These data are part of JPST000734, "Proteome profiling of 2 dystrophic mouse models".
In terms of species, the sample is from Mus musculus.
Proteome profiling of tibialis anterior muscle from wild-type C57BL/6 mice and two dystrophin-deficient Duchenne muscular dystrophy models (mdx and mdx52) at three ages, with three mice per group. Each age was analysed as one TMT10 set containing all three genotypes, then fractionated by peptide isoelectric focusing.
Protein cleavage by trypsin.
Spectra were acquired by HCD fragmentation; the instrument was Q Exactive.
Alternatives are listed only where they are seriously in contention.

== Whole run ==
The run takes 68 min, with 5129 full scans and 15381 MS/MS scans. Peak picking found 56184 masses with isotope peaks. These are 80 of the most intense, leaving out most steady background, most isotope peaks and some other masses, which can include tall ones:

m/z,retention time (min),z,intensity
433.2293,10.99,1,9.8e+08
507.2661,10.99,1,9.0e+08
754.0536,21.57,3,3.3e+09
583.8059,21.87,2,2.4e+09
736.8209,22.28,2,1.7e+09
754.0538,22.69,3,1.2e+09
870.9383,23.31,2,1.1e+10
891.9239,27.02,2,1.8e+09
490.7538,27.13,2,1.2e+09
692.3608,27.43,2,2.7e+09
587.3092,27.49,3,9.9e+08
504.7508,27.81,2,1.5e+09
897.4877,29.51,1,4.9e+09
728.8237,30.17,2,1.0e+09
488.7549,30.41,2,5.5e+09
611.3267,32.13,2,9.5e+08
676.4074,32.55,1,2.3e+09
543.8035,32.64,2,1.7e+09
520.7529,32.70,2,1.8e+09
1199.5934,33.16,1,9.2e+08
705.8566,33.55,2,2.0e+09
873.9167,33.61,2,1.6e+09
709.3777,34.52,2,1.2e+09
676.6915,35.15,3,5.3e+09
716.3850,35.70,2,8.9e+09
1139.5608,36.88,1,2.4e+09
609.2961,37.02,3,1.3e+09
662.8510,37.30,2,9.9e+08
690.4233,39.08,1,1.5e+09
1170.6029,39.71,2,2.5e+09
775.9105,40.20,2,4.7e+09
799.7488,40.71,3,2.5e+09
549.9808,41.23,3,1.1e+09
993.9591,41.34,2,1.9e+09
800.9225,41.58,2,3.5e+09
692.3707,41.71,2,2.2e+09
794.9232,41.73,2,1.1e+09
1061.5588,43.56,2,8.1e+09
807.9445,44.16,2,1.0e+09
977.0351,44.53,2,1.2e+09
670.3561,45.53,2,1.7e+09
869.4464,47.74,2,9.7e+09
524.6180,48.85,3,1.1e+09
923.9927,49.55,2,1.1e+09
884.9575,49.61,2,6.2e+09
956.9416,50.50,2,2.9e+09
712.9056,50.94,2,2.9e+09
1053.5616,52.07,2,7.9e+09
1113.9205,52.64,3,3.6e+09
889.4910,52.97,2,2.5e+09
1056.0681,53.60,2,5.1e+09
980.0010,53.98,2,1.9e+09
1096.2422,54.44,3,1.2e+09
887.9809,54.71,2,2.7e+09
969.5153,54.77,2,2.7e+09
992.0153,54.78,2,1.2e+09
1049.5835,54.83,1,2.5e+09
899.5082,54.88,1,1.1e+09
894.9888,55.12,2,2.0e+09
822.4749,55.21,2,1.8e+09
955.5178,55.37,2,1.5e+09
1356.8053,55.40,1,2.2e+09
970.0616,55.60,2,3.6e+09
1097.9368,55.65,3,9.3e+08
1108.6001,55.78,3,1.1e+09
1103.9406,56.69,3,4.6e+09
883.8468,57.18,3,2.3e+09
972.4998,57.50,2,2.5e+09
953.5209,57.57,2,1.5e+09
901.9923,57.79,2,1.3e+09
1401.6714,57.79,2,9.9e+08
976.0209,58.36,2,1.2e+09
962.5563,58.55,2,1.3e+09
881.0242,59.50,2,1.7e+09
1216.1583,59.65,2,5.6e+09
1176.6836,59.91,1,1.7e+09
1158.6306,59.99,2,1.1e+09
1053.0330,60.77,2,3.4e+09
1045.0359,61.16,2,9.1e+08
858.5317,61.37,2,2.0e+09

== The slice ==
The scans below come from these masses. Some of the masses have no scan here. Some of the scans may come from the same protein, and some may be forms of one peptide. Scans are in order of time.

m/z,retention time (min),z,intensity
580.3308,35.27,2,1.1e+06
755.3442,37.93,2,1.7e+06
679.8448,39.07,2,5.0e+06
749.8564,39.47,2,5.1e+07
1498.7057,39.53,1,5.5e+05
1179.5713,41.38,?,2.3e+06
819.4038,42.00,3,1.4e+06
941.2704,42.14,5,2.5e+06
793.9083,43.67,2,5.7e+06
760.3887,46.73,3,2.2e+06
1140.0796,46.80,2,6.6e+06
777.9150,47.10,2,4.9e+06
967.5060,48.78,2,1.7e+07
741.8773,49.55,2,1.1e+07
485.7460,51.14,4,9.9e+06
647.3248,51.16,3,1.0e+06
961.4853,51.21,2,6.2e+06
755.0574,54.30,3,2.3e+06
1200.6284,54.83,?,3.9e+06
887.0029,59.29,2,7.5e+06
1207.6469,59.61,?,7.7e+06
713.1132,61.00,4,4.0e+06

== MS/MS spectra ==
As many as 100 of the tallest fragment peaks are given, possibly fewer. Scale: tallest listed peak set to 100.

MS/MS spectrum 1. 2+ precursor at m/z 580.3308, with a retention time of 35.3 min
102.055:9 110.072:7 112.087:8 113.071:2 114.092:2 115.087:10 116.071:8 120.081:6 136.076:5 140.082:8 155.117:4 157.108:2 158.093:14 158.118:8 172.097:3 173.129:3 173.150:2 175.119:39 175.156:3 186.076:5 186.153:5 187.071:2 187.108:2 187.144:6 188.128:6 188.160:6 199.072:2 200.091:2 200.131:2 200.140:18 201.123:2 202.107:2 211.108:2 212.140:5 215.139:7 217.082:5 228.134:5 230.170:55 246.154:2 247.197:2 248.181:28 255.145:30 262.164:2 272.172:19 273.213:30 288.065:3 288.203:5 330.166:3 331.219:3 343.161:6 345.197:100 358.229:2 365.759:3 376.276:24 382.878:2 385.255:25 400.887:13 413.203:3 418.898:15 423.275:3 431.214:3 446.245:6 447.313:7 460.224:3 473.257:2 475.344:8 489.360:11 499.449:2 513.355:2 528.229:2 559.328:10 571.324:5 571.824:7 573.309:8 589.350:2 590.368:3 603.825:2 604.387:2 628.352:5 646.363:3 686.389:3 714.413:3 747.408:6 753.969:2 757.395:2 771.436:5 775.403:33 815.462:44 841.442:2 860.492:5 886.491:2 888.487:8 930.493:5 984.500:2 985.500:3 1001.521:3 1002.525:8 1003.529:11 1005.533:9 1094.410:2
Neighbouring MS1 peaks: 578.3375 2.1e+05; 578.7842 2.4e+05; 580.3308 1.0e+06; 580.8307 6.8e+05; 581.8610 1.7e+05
Putative peptide: (+229.16)-N(+0.98)TISEIPR (high)
From: Leucine-rich repeat-containing protein 39 (Lrrc39, Q8BGI7)
Fragment ions:
* 102.055 = imm. E
* 112.087 = imm. R-NH3
* 157.108 = y1-H2O
* 158.093 = y1-NH3
* 173.129 = int(IS-CO)
* 175.119 = y1
* 187.144 = int(TI-CO)
* 199.072 = int(SE-H2O)
* 201.123 = int(IS)
* 215.139 = int(TI)
* 217.082 = int(SE)
* 230.170 = tag ion
* 255.145 = y2-NH3
* 272.172 = y2
* 330.166 = int(ISE)
* 345.197 = b1
* 385.255 = y3
* 431.214 = int(TISE)
* 446.245 = b2
* 559.328 = b3
* 571.324 = p-H2O^2+
* 571.824 = p-H2O^2+ iso1
* 628.352 = b4-H2O
* 646.363 = b4
* 714.413 = y6
* 747.408 = a5
* 757.395 = b5-H2O
* 775.403 = b5
* 815.462 = y7
* 860.492 = a6
* 888.487 = b6

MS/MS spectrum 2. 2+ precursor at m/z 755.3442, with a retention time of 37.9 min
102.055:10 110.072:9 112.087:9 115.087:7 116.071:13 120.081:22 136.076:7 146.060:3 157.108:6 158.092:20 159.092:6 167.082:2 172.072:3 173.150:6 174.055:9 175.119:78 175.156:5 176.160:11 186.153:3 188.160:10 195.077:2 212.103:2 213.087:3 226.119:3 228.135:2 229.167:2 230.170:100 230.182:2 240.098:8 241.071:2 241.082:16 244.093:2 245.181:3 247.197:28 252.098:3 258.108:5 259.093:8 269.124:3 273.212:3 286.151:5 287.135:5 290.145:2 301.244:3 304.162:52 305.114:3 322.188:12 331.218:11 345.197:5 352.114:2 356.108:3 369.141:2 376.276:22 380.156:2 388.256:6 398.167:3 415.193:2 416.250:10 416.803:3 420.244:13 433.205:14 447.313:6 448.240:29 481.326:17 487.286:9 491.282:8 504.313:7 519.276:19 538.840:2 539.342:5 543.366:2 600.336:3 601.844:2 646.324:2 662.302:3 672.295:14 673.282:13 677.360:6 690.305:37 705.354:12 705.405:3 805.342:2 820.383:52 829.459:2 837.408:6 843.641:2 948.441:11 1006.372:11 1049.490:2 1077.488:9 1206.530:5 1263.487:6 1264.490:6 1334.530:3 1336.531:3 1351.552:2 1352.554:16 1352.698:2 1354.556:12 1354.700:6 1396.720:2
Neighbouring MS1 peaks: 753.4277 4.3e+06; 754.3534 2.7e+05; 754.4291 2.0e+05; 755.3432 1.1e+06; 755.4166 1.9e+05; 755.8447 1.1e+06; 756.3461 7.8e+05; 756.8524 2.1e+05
Putative peptide: (+229.16)-W(+31.99)AWDQEEER (low); (+229.16)-WAW(+31.99)DQEEER (low)
The site of the modification is ambiguous.
From: LIM domain only 7 (Lmo7, A0AAQ4VMW3)
Fragment ions under the best match:
* 102.055 = imm. E
* 112.087 = imm. R-NH3
* 157.108 = y1-H2O
* 158.092 = y1-NH3
* 159.092 = imm. W
* 175.119 = y1
* 230.170 = tag ion
* 240.098 = int(QE-H2O)
* 241.082 = int(EE-H2O)
* 244.093 = int(DQ)
* 258.108 = int(QE)
* 259.093 = int(EE)
* 286.151 = y2-H2O
* 287.135 = y2-NH3
* 304.162 = y2
* 415.193 = y3-H2O
* 420.244 = a1
* 433.205 = y3
* 448.240 = b1
* 491.282 = a2
* 519.276 = b2
* 672.295 = y5-H2O
* 673.282 = y5-NH3
* 677.360 = a3
* 690.305 = y5
* 705.354 = b3
* 820.383 = b4
* 948.441 = b5
* 1049.490 = a6
* 1077.488 = b6
* 1206.530 = b7

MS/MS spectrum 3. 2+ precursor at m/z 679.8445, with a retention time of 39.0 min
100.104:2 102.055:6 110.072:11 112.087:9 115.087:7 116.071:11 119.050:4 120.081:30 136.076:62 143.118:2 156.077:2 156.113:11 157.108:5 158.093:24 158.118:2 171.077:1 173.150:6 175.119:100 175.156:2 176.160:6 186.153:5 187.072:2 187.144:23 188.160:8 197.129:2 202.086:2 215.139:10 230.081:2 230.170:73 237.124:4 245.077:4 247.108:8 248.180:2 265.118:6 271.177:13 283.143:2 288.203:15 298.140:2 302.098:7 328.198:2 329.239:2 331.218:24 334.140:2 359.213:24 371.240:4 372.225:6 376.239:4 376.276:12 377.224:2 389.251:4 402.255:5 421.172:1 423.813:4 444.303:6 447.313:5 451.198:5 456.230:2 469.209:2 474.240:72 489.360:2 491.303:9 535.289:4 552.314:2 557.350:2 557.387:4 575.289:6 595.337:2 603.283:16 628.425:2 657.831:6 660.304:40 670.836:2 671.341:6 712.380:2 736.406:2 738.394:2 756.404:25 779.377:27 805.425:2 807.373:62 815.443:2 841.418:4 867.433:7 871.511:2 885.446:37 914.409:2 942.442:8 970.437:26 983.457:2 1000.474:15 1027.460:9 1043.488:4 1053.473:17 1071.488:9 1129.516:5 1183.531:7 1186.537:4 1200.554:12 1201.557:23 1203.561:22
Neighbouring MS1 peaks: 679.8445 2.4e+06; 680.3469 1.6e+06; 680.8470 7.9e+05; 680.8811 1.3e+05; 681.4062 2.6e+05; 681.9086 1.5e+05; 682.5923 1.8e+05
Putative peptide: (+229.16)-EDEGFYTIR (high)
From: Myomesin-3 (Myom3, A2ABU4)
Fragment ions:
* 102.055 = imm. E
* 112.087 = imm. R-NH3
* 120.081 = imm. F
* 136.076 = imm. Y
* 157.108 = y1-H2O
* 158.093 = y1-NH3
* 175.119 = y1
* 187.072 = int(EG)
* 187.144 = int(TI-CO)
* 197.129 = int(TI-H2O)
* 215.139 = int(TI)
* 230.170 = tag ion
* 237.124 = int(YT-CO)
* 245.077 = int(DE)
* 247.108 = int(YT-H2O)
* 265.118 = int(YT)
* 271.177 = y2-NH3
* 288.203 = y2
* 302.098 = int(DEG)
* 331.218 = a1
* 334.140 = int(EGF)
* 359.213 = b1
* 371.240 = y3-H2O
* 372.225 = y3-NH3
* 389.251 = y3
* 456.230 = b2-H2O
* 469.209 = int(GFYT)
* 474.240 = b2
* 535.289 = y4-NH3
* 552.314 = y4
* 575.289 = a3
* 603.283 = b3
* 660.304 = b4
* 670.836 = p-H2O^2+
* 738.394 = y6-H2O
* 756.404 = y6
* 779.377 = a5
* 807.373 = b5
* 867.433 = y7-H2O
* 885.446 = y7
* 942.442 = a6
* 970.437 = b6
* 983.457 = y8-NH3
* 1000.474 = y8
* 1043.488 = a7
* 1053.473 = b7-H2O
* 1071.488 = b7

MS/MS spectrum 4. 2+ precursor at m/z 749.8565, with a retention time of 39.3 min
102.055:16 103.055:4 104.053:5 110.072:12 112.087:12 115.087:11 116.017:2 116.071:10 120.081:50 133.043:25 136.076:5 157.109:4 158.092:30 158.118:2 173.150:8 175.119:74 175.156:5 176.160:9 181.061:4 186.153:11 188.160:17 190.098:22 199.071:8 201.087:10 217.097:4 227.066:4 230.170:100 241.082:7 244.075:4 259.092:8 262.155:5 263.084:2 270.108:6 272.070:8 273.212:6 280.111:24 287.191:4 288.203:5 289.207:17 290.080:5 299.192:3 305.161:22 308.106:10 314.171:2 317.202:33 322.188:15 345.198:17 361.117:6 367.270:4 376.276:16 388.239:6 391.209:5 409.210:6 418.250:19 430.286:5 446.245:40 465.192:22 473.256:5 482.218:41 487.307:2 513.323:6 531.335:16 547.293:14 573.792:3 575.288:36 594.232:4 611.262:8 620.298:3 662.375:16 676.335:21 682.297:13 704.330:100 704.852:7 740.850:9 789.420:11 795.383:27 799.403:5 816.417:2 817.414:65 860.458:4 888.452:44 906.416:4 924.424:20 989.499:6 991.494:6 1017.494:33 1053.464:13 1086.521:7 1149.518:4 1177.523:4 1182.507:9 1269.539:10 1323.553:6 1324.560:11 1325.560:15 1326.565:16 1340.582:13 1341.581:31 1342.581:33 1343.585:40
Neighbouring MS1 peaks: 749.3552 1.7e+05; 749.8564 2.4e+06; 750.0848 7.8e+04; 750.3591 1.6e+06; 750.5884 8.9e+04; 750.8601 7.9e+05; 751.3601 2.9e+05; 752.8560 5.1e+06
Putative peptide: (+229.16)-SEEELAEC(+57.02)FR (high)
From: Troponin C, skeletal muscle (Tnnc2, P20801)
Fragment ions:
* 102.055 = imm. E
* 112.087 = imm. R-NH3
* 120.081 = imm. F
* 133.043 = imm. C(cam)
* 157.109 = y1-H2O
* 158.092 = y1-NH3
* 175.119 = y1
* 201.087 = int(AE)
* 230.170 = tag ion
* 241.082 = int(EE-H2O)
* 259.092 = int(EE)
* 272.070 = int(EC(+57.02)-H2O)
* 280.111 = int(C(+57.02)F-CO)
* 289.207 = a1
* 290.080 = int(EC(+57.02))
* 305.161 = y2-NH3
* 308.106 = int(C(+57.02)F)
* 314.171 = int(ELA)
* 317.202 = b1
* 322.188 = y2
* 361.117 = int(AEC(+57.02))
* 418.250 = a2
* 446.245 = b2
* 465.192 = y3-NH3
* 482.218 = y3
* 547.293 = a3
* 575.288 = b3
* 594.232 = y4-NH3
* 611.262 = y4
* 676.335 = a4
* 682.297 = y5
* 704.330 = b4
* 740.850 = p-H2O^2+
* 789.420 = a5
* 795.383 = y6
* 799.403 = b5-H2O
* 817.414 = b5
* 860.458 = a6
* 888.452 = b6
* 906.416 = y7-H2O
* 924.424 = y7
* 989.499 = a7
* 1017.494 = b7
* 1053.464 = y8
* 1177.523 = b8
* 1182.507 = y9

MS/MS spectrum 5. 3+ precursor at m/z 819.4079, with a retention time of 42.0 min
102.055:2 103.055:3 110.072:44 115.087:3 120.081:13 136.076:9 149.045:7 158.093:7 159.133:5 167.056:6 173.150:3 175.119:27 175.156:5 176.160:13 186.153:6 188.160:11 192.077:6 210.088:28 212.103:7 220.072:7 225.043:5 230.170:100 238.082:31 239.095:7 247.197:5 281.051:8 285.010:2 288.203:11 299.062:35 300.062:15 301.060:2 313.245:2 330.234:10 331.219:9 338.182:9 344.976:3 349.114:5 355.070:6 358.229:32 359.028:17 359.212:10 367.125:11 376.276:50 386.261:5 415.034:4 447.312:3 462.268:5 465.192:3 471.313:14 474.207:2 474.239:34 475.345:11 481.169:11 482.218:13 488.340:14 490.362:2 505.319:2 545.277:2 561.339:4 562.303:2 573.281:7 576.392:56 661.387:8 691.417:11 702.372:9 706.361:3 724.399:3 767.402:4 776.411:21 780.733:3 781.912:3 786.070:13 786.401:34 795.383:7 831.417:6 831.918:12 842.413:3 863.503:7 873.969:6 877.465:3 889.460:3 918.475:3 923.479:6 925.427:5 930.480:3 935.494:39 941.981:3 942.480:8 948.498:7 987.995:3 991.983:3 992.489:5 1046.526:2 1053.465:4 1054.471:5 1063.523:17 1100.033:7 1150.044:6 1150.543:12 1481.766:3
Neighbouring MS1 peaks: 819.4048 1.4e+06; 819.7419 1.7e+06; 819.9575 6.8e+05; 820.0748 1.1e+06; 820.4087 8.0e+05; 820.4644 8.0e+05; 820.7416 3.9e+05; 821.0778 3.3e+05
Putative peptide: (+229.16)-EDAK(+100.02)GK(+229.16)SEEELAEC(+57.02)FR (very low)
From: Troponin C, skeletal muscle (Tnnc2, P20801), if the peptide is right
Fragment ions:
* 102.055 = imm. E
* 120.081 = imm. F
* 158.093 = y1-NH3
* 175.119 = y1
* 230.170 = tag ion
* 331.219 = a1
* 359.212 = b1
* 465.192 = y3-NH3
* 474.239 = b2
* 482.218 = y3
* 545.277 = b3
* 702.372 = b8^2+
* 795.383 = y6
* 831.417 = b10^2+
* 831.918 = b10^2+ iso1
* 842.413 = y12^2+
* 923.479 = b12^2+
* 987.995 = b13^2+
* 991.983 = y14^2+
* 992.489 = y14^2+ iso1
* 1053.465 = y8
* 1054.471 = y8 iso1

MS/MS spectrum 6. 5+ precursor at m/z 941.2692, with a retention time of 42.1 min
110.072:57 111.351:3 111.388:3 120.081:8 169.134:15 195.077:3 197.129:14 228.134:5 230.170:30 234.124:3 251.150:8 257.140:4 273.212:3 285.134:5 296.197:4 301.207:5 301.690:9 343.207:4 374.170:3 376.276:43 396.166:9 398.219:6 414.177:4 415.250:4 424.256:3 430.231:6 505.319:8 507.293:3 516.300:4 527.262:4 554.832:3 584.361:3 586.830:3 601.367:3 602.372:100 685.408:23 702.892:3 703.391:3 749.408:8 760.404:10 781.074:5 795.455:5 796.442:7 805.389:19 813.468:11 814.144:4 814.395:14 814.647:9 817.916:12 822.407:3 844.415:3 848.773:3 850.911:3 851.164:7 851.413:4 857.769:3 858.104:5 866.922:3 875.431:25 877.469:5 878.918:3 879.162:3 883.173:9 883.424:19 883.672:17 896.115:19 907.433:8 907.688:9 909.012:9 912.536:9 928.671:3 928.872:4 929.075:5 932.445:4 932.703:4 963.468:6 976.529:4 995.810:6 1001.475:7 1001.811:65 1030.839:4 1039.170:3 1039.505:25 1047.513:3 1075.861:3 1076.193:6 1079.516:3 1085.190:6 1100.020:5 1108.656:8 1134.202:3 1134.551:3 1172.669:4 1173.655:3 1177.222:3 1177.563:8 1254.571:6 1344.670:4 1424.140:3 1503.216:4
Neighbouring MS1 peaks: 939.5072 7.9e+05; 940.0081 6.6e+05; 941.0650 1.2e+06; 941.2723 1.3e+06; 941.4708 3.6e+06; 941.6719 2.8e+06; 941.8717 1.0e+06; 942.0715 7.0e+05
Putative peptide: (+229.16)-ANTSSDLEK(+229.16)DDDAYK(+229.16)TEDSDDIHFEPVVQM(+15.99)PEK(+229.16) with an M+1 precursor (high)
From: E3 SUMO-protein ligase RanBP2 (Ranbp2, Q9ERU9)
Fragment ions:
* 110.072 = imm. H
* 120.081 = imm. F
* 169.134 = int(PV-CO)
* 197.129 = int(PV)
* 228.134 = int(VQ)
* 230.170 = tag ion
* 251.150 = int(IH)
* 257.140 = int(HF-CO)
* 273.212 = a1
* 285.134 = int(HF)
* 296.197 = int(PVV)
* 301.207 = b1
* 301.690 = y3^2+
* 374.170 = int(FEP)
* 376.276 = y1
* 396.166 = int(HFE-H2O)
* 398.219 = int(IHF)
* 414.177 = int(HFE)
* 415.250 = b2
* 424.256 = int(PVVQ)
* 430.231 = y5-H2O^2+
* 505.319 = y2
* 516.300 = b3
* 527.262 = int(IHFE)
* 554.832 = y8-CH4SO^2+
* 584.361 = y3-H2O
* 586.830 = y8^2+
* 602.372 = y3
* 685.408 = y4-CH4SO
* 702.892 = b9^2+
* 703.391 = b9^2+ iso1
* 749.408 = y4
* 760.404 = b10^2+
* 781.074 = b15^3+
* 805.389 = b6
* 813.468 = y5-CH4SO
* 817.916 = b11^2+
* 857.769 = b17^3+
* 858.104 = b17^3+ iso1
* 866.922 = b12-NH3^2+
* 875.431 = b12^2+
* 877.469 = y5
* 896.115 = b18^3+
* 912.536 = y6-CH4SO
* 963.468 = b20^3+
* 976.529 = y6
* 1001.811 = b21^3+
* 1039.505 = b22^3+
* 1047.513 = b8
* 1085.190 = b23^3+
* 1108.656 = y8-CH4SO
* 1177.222 = b25^3+
* 1177.563 = b25^3+ iso1

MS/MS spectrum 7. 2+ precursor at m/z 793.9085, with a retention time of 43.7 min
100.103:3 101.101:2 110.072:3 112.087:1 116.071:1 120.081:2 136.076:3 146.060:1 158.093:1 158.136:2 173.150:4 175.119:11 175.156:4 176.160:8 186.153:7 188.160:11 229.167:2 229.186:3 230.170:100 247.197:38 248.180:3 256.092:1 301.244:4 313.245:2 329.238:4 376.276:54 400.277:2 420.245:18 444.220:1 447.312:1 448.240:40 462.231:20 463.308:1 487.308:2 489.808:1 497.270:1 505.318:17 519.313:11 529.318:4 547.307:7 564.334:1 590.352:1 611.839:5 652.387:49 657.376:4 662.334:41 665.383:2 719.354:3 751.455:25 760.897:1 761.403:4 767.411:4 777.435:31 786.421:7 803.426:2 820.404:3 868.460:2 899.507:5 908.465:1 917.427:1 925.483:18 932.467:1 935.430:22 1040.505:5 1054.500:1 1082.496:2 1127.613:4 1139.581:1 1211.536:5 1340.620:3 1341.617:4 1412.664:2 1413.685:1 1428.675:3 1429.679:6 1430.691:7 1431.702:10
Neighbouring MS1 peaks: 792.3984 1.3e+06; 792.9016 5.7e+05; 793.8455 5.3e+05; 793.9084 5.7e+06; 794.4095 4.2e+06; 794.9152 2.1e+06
Putative peptide: (+229.16)-W(+31.99)VDGTDFEK(+229.16) (fairly high)
From: C-type lectin domain family 10 member A (Clec10a, P49300)
Fragment ions:
* 120.081 = imm. F
* 230.170 = tag ion
* 376.276 = y1
* 420.245 = a1
* 448.240 = b1
* 487.308 = y2-H2O
* 505.318 = y2
* 519.313 = a2
* 547.307 = b2
* 652.387 = y3
* 662.334 = b3
* 719.354 = b4
* 767.411 = y4
* 820.404 = b5
* 868.460 = y5
* 917.427 = b6-H2O
* 925.483 = y6
* 935.430 = b6
* 1040.505 = y7
* 1054.500 = a7
* 1082.496 = b7
* 1139.581 = y8
* 1211.536 = b8

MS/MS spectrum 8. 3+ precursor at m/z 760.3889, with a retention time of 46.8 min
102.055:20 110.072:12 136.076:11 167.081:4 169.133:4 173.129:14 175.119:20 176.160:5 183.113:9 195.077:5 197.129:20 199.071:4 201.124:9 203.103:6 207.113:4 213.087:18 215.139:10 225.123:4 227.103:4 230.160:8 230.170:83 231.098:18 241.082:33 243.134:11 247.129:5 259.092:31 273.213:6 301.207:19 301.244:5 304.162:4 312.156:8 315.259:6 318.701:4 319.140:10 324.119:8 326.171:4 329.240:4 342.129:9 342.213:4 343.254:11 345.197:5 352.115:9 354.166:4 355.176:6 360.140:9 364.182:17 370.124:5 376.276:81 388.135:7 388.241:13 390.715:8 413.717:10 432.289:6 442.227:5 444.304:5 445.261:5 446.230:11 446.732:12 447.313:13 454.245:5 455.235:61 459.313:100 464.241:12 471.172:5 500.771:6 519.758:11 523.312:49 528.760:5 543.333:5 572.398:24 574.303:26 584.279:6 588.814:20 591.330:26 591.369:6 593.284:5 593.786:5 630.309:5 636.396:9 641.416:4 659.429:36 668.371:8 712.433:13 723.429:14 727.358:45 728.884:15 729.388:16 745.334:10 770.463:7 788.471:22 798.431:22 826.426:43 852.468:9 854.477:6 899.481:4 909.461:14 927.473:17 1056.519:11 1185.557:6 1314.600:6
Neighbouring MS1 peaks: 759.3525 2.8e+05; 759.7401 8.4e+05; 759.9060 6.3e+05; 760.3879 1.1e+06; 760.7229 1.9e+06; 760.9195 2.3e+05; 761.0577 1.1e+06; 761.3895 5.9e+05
Putative peptide: (+229.16)-ASGEH(+15.99)VTEEEIESLM(+15.99)K(+229.16) (fairly high)
From: Troponin C, skeletal muscle (Tnnc2, P20801)
Fragment ions:
* 102.055 = imm. E
* 110.072 = imm. H
* 230.170 = tag ion
* 273.213 = a1
* 301.207 = b1
* 318.701 = y3^2+
* 342.129 = int(TEE-H2O)
* 355.176 = b5-H2O^2+
* 360.140 = int(TEE)
* 364.182 = b5^2+
* 370.124 = int(EEE-H2O)
* 376.276 = y1
* 388.135 = int(EEE)
* 388.241 = b2
* 413.717 = b6^2+
* 445.261 = b3
* 455.235 = b7-H2O^2+
* 459.313 = y2-CH4SO
* 464.241 = b7^2+
* 519.758 = b8-H2O^2+
* 523.312 = y2
* 528.760 = b8^2+
* 572.398 = y3-CH4SO
* 574.303 = b4
* 584.279 = b9-H2O^2+
* 593.284 = b9^2+
* 593.786 = b9^2+ iso1
* 636.396 = y3
* 659.429 = y4-CH4SO
* 723.429 = y4
* 727.358 = b5
* 788.471 = y5-CH4SO
* 798.431 = a6
* 826.426 = b6
* 852.468 = y5
* 899.481 = a7
* 909.461 = b7-H2O
* 927.473 = b7
* 1056.519 = b8
* 1185.557 = b9
* 1314.600 = b10

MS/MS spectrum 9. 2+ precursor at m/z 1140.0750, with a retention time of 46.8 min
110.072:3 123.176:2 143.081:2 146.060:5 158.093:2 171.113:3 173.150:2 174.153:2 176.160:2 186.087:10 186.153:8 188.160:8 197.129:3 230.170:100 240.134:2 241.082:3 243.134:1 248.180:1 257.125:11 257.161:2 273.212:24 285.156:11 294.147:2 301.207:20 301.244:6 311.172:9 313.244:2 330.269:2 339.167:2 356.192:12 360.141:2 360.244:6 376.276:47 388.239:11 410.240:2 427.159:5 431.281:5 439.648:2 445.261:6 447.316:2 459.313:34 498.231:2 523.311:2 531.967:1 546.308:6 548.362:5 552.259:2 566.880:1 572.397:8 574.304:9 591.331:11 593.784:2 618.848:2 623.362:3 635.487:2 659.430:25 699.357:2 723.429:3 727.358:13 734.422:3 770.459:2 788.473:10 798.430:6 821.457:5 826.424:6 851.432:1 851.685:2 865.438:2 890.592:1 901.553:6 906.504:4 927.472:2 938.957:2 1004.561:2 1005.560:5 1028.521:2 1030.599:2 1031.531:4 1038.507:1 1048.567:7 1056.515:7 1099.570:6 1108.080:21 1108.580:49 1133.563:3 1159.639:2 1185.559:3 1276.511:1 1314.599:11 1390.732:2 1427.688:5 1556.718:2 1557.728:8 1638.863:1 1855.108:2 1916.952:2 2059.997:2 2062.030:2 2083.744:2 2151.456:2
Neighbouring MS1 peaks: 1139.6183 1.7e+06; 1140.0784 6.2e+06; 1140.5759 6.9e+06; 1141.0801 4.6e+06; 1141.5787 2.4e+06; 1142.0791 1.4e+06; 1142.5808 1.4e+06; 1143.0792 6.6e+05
The same neutral mass as scan 8, at another charge and at about the same time. Recurring here: scan 8's b6, b7, b8, b9, b10, y1, y2 and y4.
Putative peptide: (+229.16)-ASGEH(+15.99)VTEEEIESLM(+15.99)K(+229.16) (medium)
From: Troponin C, skeletal muscle (Tnnc2, P20801), if the peptide is right
Fragment ions:
* 110.072 = imm. H
* 230.170 = tag ion
* 273.212 = a1
* 301.207 = b1
* 360.141 = int(TEE)
* 360.244 = a2
* 376.276 = y1
* 388.239 = b2
* 427.159 = int(SGEH(+15.99))
* 445.261 = b3
* 459.313 = y2-CH4SO
* 523.311 = y2
* 546.308 = a4
* 572.397 = y3-CH4SO
* 574.304 = b4
* 659.430 = y4-CH4SO
* 699.357 = a5
* 723.429 = y4
* 727.358 = b5
* 788.473 = y5-CH4SO
* 798.430 = a6
* 826.424 = b6
* 901.553 = y6-CH4SO
* 927.472 = b7
* 1028.521 = a8
* 1030.599 = y7-CH4SO
* 1038.507 = b8-H2O
* 1056.515 = b8
* 1108.080 = p-CH4SO^2+
* 1108.580 = p-CH4SO^2+ iso1
* 1159.639 = y8-CH4SO
* 1185.559 = b9
* 1314.599 = b10
* 1427.688 = b11
* 1556.718 = b12

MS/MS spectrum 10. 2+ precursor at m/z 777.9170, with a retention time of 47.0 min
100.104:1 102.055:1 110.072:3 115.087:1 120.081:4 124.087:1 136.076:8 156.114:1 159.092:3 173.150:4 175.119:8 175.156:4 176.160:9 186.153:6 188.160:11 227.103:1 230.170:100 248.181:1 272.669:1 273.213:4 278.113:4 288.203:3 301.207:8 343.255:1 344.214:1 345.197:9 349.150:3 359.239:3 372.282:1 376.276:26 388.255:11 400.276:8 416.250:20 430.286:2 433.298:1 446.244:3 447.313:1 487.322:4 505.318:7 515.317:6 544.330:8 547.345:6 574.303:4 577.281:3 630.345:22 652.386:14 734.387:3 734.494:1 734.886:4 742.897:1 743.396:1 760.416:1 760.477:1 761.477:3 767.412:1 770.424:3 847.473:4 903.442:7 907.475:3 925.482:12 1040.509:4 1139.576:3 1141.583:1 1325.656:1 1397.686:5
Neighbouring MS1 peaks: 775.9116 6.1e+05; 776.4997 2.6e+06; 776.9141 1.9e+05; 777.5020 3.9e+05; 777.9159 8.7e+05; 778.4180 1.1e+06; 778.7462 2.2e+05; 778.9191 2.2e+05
Compared with scan 7, this peptide measures about 31.98 Da lighter. Recurring here: that scan's y1, y2, y3, y4, y6, y7 and y8. Moved by the same mass: that scan's b1 to 416.250, b2 to 515.317, b3 to 630.345, b6 to 903.442.
Putative peptide: (+229.16)-WVDGTDFEK(+229.16) (high)
From: C-type lectin domain family 10 member A (Clec10a, P49300)
Fragment ions:
* 102.055 = imm. E
* 120.081 = imm. F
* 159.092 = imm. W
* 230.170 = tag ion
* 376.276 = y1
* 388.255 = a1
* 416.250 = b1
* 487.322 = a2
* 505.318 = y2
* 515.317 = b2
* 630.345 = b3
* 652.386 = y3
* 767.412 = y4
* 903.442 = b6
* 907.475 = y6-H2O
* 925.482 = y6
* 1040.509 = y7
* 1139.576 = y8

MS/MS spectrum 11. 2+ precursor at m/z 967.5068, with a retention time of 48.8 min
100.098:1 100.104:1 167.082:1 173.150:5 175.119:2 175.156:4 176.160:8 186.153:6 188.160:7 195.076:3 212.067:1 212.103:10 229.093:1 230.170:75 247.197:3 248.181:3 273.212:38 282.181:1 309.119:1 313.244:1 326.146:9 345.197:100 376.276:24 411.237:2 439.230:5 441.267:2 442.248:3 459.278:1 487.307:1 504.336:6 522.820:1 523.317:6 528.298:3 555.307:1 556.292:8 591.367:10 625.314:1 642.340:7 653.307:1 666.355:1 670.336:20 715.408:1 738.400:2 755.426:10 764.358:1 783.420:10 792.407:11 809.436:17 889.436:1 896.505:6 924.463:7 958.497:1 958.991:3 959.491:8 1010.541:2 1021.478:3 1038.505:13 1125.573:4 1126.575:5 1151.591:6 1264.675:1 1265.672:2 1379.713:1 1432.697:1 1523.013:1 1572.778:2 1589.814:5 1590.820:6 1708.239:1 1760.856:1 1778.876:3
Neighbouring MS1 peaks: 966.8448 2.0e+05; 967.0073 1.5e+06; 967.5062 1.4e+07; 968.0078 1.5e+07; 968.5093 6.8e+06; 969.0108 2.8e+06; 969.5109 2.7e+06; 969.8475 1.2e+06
Putative peptide: (+229.16)-DPNNLLNDW(+31.99)SQK(+229.16) (fairly high)
From: 26S proteasome non-ATPase regulatory subunit 12 (Psmd12, Q9D8W5)
Fragment ions:
* 212.103 = int(PN)
* 229.093 = int(NN)
* 230.170 = tag ion
* 326.146 = int(PNN)
* 345.197 = b1
* 376.276 = y1
* 439.230 = int(PNNL)
* 442.248 = b2
* 487.307 = y2-NH3
* 504.336 = y2
* 528.298 = a3
* 556.292 = b3
* 591.367 = y3
* 642.340 = a4
* 653.307 = b4-NH3
* 666.355 = int(PNNLLN)
* 670.336 = b4
* 755.426 = a5
* 783.420 = b5
* 792.407 = y4-NH3
* 809.436 = y4
* 896.505 = b6
* 924.463 = y5
* 958.497 = p-H2O^2+
* 958.991 = p-NH3^2+
* 1010.541 = b7
* 1021.478 = y6-NH3
* 1038.505 = y6
* 1125.573 = b8
* 1126.575 = b8 iso1
* 1151.591 = y7
* 1264.675 = y8
* 1265.672 = y8 iso1
* 1572.778 = y11-NH3
* 1589.814 = y11
* 1590.820 = y11 iso1

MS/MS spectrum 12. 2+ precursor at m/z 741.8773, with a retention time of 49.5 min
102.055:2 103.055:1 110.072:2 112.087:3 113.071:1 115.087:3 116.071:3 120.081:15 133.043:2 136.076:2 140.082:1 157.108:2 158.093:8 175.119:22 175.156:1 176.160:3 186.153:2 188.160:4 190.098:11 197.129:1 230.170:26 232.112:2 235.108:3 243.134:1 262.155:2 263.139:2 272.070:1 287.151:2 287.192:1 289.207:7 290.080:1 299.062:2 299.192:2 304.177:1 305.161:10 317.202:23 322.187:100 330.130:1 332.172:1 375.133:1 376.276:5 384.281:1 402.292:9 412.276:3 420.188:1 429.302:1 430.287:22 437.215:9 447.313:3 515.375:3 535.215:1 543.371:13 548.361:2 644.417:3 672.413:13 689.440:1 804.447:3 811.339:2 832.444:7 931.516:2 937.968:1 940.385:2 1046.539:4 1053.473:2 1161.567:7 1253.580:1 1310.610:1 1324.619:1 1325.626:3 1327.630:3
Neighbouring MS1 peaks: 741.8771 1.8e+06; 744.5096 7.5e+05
Putative peptide: (+229.16)-SIIEC(+57.02)VDDFR (high)
From: SEC23-interacting protein (Sec23ip, Q6NZC7)
Fragment ions:
* 102.055 = imm. E
* 112.087 = imm. R-NH3
* 120.081 = imm. F
* 133.043 = imm. C(cam)
* 157.108 = y1-H2O
* 158.093 = y1-NH3
* 175.119 = y1
* 230.170 = tag ion
* 243.134 = int(IE)
* 272.070 = int(EC(+57.02)-H2O)
* 289.207 = a1
* 290.080 = int(EC(+57.02))
* 304.177 = y2-H2O
* 305.161 = y2-NH3
* 317.202 = b1
* 322.187 = y2
* 330.130 = int(VDD)
* 375.133 = int(C(+57.02)VD)
* 402.292 = a2
* 412.276 = b2-H2O
* 420.188 = y3-NH3
* 430.287 = b2
* 437.215 = y3
* 515.375 = a3
* 535.215 = y4-NH3
* 543.371 = b3
* 644.417 = a4
* 672.413 = b4
* 804.447 = a5
* 811.339 = y6
* 832.444 = b5
* 931.516 = b6
* 940.385 = y7
* 1046.539 = b7
* 1053.473 = y8
* 1161.567 = b8

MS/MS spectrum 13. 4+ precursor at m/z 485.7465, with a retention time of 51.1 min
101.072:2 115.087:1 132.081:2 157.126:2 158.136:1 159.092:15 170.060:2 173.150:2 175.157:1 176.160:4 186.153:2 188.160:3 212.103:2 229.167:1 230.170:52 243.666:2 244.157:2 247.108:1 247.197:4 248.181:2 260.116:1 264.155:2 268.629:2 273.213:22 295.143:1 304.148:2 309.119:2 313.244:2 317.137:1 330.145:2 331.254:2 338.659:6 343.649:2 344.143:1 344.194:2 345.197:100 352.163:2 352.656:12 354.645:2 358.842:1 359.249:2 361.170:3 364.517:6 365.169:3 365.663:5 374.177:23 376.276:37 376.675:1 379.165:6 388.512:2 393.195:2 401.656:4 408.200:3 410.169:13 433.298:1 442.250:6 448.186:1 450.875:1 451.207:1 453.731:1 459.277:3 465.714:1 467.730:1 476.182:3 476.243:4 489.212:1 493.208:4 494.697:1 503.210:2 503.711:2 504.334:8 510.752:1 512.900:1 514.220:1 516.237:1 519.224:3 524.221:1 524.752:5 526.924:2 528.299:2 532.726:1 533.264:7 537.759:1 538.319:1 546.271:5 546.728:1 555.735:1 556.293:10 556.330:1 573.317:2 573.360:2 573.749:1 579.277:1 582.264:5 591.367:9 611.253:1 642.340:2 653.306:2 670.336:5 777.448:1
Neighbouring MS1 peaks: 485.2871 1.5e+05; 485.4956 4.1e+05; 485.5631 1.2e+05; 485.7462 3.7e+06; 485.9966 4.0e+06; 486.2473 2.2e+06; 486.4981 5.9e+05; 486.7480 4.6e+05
Against scan 11, the neutral mass is about 5.96 Da heavier. Shared peaks include scan 11's b1, b2, b3, b4, y1, y2 and y3.
Putative peptide: (+229.16)-DPNNLLNDWSQK(+229.16) with a calcium ion in place of two protons (+37.947 Da) (unlocalised) (fairly high)
From: 26S proteasome non-ATPase regulatory subunit 12 (Psmd12, Q9D8W5)
Fragment ions:
* 101.072 = imm. Q
* 159.092 = imm. W
* 212.103 = int(PN)
* 230.170 = tag ion
* 244.157 = y2-NH3^2+
* 345.197 = b1
* 359.249 = y1-NH3
* 376.276 = y1
* 442.250 = b2
* 465.714 = y5^2+
* 504.334 = y2
* 514.220 = y6-NH3^2+
* 528.299 = a3
* 556.293 = b3
* 573.360 = y3-H2O
* 579.277 = y7^2+
* 591.367 = y3
* 642.340 = a4
* 653.306 = b4-NH3
* 670.336 = b4
* 777.448 = y4

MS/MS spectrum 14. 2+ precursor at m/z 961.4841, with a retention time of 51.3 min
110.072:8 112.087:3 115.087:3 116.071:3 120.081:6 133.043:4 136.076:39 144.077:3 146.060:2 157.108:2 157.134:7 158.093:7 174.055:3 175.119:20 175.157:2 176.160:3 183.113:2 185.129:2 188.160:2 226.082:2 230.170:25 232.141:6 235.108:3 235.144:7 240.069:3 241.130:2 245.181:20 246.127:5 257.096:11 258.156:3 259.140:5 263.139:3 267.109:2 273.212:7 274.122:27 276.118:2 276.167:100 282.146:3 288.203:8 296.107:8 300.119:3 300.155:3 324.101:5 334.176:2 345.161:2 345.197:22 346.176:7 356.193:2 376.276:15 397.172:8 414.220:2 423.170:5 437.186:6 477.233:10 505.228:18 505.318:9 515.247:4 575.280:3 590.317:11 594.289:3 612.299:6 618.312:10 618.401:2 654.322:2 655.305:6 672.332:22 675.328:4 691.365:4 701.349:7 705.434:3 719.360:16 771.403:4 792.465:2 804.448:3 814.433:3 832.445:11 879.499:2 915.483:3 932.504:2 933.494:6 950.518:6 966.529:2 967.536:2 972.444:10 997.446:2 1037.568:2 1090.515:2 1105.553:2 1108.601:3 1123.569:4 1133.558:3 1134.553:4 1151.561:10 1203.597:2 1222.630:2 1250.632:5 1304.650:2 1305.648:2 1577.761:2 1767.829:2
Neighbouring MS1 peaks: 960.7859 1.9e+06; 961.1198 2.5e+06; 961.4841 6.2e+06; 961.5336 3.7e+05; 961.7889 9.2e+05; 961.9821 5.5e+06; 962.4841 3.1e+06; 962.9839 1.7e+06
Putative peptide: (+229.16)-DC(+57.02)LTLTW(+31.99)VPPSDTR (fairly high)
From: Myomesin-3 (Myom3, A2ABU4)
Fragment ions:
* 112.087 = imm. R-NH3
* 133.043 = imm. C(cam)
* 157.108 = y1-H2O
* 158.093 = y1-NH3
* 175.119 = y1
* 230.170 = tag ion
* 246.127 = int(C(+57.02)L-CO)
* 258.156 = y2-H2O
* 259.140 = y2-NH3
* 274.122 = int(C(+57.02)L)
* 276.167 = y2
* 282.146 = int(PPS)
* 300.119 = int(PSD)
* 345.197 = b1
* 397.172 = int(PPSD)
* 477.233 = a2
* 505.228 = b2
* 575.280 = y5
* 590.317 = a3
* 618.312 = b3
* 654.322 = y6-H2O
* 655.305 = y6-NH3
* 672.332 = y6
* 691.365 = a4
* 701.349 = b4-H2O
* 719.360 = b4
* 771.403 = y7
* 804.448 = a5
* 814.433 = b5-H2O
* 832.445 = b5
* 915.483 = b6-H2O
* 933.494 = b6
* 972.444 = y8-NH3
* 1090.515 = y9
* 1123.569 = a7
* 1133.558 = b7-H2O
* 1134.553 = b7-H2O iso1
* 1151.561 = b7
* 1203.597 = y10
* 1222.630 = a8
* 1250.632 = b8
* 1304.650 = y11
* 1305.648 = y11 iso1
* 1577.761 = y13

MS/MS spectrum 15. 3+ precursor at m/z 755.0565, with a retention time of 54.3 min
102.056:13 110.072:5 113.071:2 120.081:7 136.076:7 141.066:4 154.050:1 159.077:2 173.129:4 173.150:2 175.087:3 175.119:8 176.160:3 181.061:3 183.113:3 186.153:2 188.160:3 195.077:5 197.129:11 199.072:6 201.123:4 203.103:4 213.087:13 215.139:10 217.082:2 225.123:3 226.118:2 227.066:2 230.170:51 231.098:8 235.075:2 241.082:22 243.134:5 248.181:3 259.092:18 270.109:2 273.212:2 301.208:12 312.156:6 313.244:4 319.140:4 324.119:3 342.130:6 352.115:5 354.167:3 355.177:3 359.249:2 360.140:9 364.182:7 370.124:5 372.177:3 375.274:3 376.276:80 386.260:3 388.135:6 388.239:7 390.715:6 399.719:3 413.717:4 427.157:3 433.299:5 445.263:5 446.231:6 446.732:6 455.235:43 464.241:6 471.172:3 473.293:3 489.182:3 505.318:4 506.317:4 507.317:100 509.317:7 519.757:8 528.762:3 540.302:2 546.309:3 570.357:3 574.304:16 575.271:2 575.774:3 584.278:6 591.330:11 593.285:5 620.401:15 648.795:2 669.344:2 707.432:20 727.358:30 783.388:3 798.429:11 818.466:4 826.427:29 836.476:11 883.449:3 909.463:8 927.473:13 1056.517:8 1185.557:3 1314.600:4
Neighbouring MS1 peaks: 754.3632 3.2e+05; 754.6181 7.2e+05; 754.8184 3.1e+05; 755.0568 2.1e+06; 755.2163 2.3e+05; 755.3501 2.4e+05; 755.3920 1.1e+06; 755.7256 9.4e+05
Compared with scan 8, the neutral mass is about 16.00 Da lighter. Recurring here: that scan's b7, b7^2+, b8, b8^2+, b9, b9^2+, b10 and y1. Moved by the same mass: scan 8's y2 to 507.317, y3 to 620.401, y4 to 707.432, y5 to 836.476.
Putative peptide: (+229.16)-ASGEH(+15.99)VTEEEIESLMK(+229.16) (fairly high)
From: Troponin C, skeletal muscle (Tnnc2, P20801)
Fragment ions:
* 102.056 = imm. E
* 110.072 = imm. H
* 173.129 = int(VT-CO)
* 183.113 = int(VT-H2O)
* 199.072 = int(ES-H2O)
* 201.123 = int(VT)
* 203.103 = int(TE-CO)
* 213.087 = int(TE-H2O)
* 215.139 = int(EI-CO)
* 217.082 = int(ES)
* 225.123 = int(EI-H2O)
* 230.170 = tag ion
* 231.098 = int(TE)
* 241.082 = int(EE-H2O)
* 243.134 = int(EI)
* 259.092 = int(EE)
* 273.212 = a1
* 301.208 = b1
* 342.130 = int(TEE-H2O)
* 354.167 = int(EEI-H2O)
* 355.177 = b5-H2O^2+
* 359.249 = y1-NH3
* 360.140 = int(TEE)
* 364.182 = b5^2+
* 370.124 = int(EEE-H2O)
* 372.177 = int(EEI)
* 376.276 = y1
* 388.135 = int(EEE)
* 388.239 = b2
* 413.717 = b6^2+
* 427.157 = int(SGEH(+15.99))
* 445.263 = b3
* 455.235 = b7-H2O^2+
* 464.241 = b7^2+
* 489.182 = int(TEEE)
* 507.317 = y2
* 519.757 = b8-H2O^2+
* 528.762 = b8^2+
* 546.309 = a4
* 574.304 = b4
* 584.278 = b9-H2O^2+
* 593.285 = b9^2+
* 620.401 = y3
* 648.795 = b10-H2O^2+
* 707.432 = y4
* 727.358 = b5
* 798.429 = a6
* 818.466 = y5-H2O
* 826.427 = b6
* 836.476 = y5
* 909.463 = b7-H2O
* 927.473 = b7
* 1056.517 = b8
* 1185.557 = b9
* 1314.600 = b10

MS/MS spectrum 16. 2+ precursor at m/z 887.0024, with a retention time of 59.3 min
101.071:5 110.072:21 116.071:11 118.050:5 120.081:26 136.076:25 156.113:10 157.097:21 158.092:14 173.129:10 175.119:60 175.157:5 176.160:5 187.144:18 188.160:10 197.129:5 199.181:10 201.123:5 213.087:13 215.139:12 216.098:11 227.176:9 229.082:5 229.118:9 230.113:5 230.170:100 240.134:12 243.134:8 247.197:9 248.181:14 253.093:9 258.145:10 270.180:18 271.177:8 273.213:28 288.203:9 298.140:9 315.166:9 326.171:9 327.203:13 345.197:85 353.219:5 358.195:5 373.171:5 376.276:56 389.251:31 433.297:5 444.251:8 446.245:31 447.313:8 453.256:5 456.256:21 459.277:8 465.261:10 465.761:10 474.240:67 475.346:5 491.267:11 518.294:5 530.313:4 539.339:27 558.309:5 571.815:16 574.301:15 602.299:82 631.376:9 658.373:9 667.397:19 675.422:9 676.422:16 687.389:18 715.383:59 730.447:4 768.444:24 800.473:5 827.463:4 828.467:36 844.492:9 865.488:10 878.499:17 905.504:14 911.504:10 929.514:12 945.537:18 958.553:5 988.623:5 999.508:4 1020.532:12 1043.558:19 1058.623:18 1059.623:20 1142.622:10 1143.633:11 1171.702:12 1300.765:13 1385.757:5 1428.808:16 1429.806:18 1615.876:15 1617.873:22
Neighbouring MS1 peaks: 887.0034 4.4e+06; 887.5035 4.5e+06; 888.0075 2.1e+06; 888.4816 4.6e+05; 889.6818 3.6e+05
Putative peptide: (+229.16)-DEQLLTNVLETLR (high)
From: Cleavage and polyadenylation specificity factor subunit 2 (Cpsf2, O35218)
Fragment ions:
* 101.071 = imm. Q
* 158.092 = y1-NH3
* 175.119 = y1
* 187.144 = int(LT-CO)
* 197.129 = int(LT-H2O)
* 199.181 = int(LL-CO)
* 215.139 = int(LT)
* 216.098 = int(TN)
* 227.176 = int(LL)
* 230.170 = tag ion
* 243.134 = int(LE)
* 271.177 = y2-NH3
* 288.203 = y2
* 315.166 = int(TNV)
* 327.203 = int(NVL)
* 345.197 = b1
* 389.251 = y3
* 446.245 = a2
* 474.240 = b2
* 518.294 = y4
* 574.301 = a3
* 602.299 = b3
* 631.376 = y5
* 687.389 = a4
* 715.383 = b4
* 730.447 = y6
* 800.473 = a5
* 827.463 = y7-NH3
* 828.467 = b5
* 844.492 = y7
* 911.504 = b6-H2O
* 929.514 = b6
* 945.537 = y8
* 1043.558 = b7
* 1058.623 = y9
* 1059.623 = y9 iso1
* 1142.622 = b8
* 1143.633 = b8 iso1
* 1171.702 = y10
* 1428.808 = y12
* 1429.806 = y12 iso1

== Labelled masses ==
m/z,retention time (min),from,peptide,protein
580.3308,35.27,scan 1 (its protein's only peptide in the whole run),(+229.16)-N(+0.98)TISEIPR,Lrrc39 (rests on one peptide)
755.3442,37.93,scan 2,(+229.16)-W(+31.99)AWDQEEER (site uncertain),Lmo7
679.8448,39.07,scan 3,(+229.16)-EDEGFYTIR,Myom3
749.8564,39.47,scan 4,(+229.16)-SEEELAEC(+57.02)FR,Tnnc2
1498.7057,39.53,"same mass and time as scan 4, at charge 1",(+229.16)-SEEELAEC(+57.02)FR,Tnnc2
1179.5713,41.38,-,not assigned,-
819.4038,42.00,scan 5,(+229.16)-EDAK(+100.02)GK(+229.16)SEEELAEC(+57.02)FR (only a guess),"Tnnc2, if the peptide is right"
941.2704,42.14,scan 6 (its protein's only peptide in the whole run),(+229.16)-ANTSSDLEK(+229.16)DDDAYK(+229.16)TEDSDDIHFEPVVQM(+15.99)PEK(+229.16) with an M+1 precursor,Ranbp2 (rests on one peptide)
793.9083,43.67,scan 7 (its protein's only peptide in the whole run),(+229.16)-W(+31.99)VDGTDFEK(+229.16),Clec10a (rests on one peptide)
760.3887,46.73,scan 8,(+229.16)-ASGEH(+15.99)VTEEEIESLM(+15.99)K(+229.16),Tnnc2
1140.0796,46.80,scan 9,(+229.16)-ASGEH(+15.99)VTEEEIESLM(+15.99)K(+229.16) (uncertain),"Tnnc2, if the peptide is right"
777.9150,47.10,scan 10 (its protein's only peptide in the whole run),(+229.16)-WVDGTDFEK(+229.16),Clec10a (rests on one peptide)
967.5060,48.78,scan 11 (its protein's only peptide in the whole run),(+229.16)-DPNNLLNDW(+31.99)SQK(+229.16),Psmd12 (rests on one peptide)
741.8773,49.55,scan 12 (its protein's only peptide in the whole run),(+229.16)-SIIEC(+57.02)VDDFR,Sec23ip (rests on one peptide)
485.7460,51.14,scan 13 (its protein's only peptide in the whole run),(+229.16)-DPNNLLNDWSQK(+229.16) + a calcium ion in place of two protons (+37.947 Da) (site open),Psmd12 (rests on one peptide)
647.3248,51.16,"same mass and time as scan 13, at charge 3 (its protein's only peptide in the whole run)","(+229.16)-DPNNLLNDWSQK(+229.16) plus a calcium ion in place of two protons (+37.947 Da), site not determined",Psmd12 (rests on one peptide)
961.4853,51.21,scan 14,(+229.16)-DC(+57.02)LTLTW(+31.99)VPPSDTR,Myom3
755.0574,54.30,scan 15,(+229.16)-ASGEH(+15.99)VTEEEIESLMK(+229.16),Tnnc2
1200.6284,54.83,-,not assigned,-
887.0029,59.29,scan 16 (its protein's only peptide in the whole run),(+229.16)-DEQLLTNVLETLR,Cpsf2 (rests on one peptide)
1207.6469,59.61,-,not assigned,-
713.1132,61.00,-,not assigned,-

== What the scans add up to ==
- Scans 3 and 14: 2 peptides of Myomesin-3 (Myom3, A2ABU4). These scans cover residues 339-347 and 388-401 of its 1439 residues.
- Scans 4, 8 and 15: 2 peptides of Troponin C, skeletal muscle (Tnnc2, P20801). These scans cover residues 92-101 and 122-137 of its 160 residues. Scans 5 and 9 may belong here too.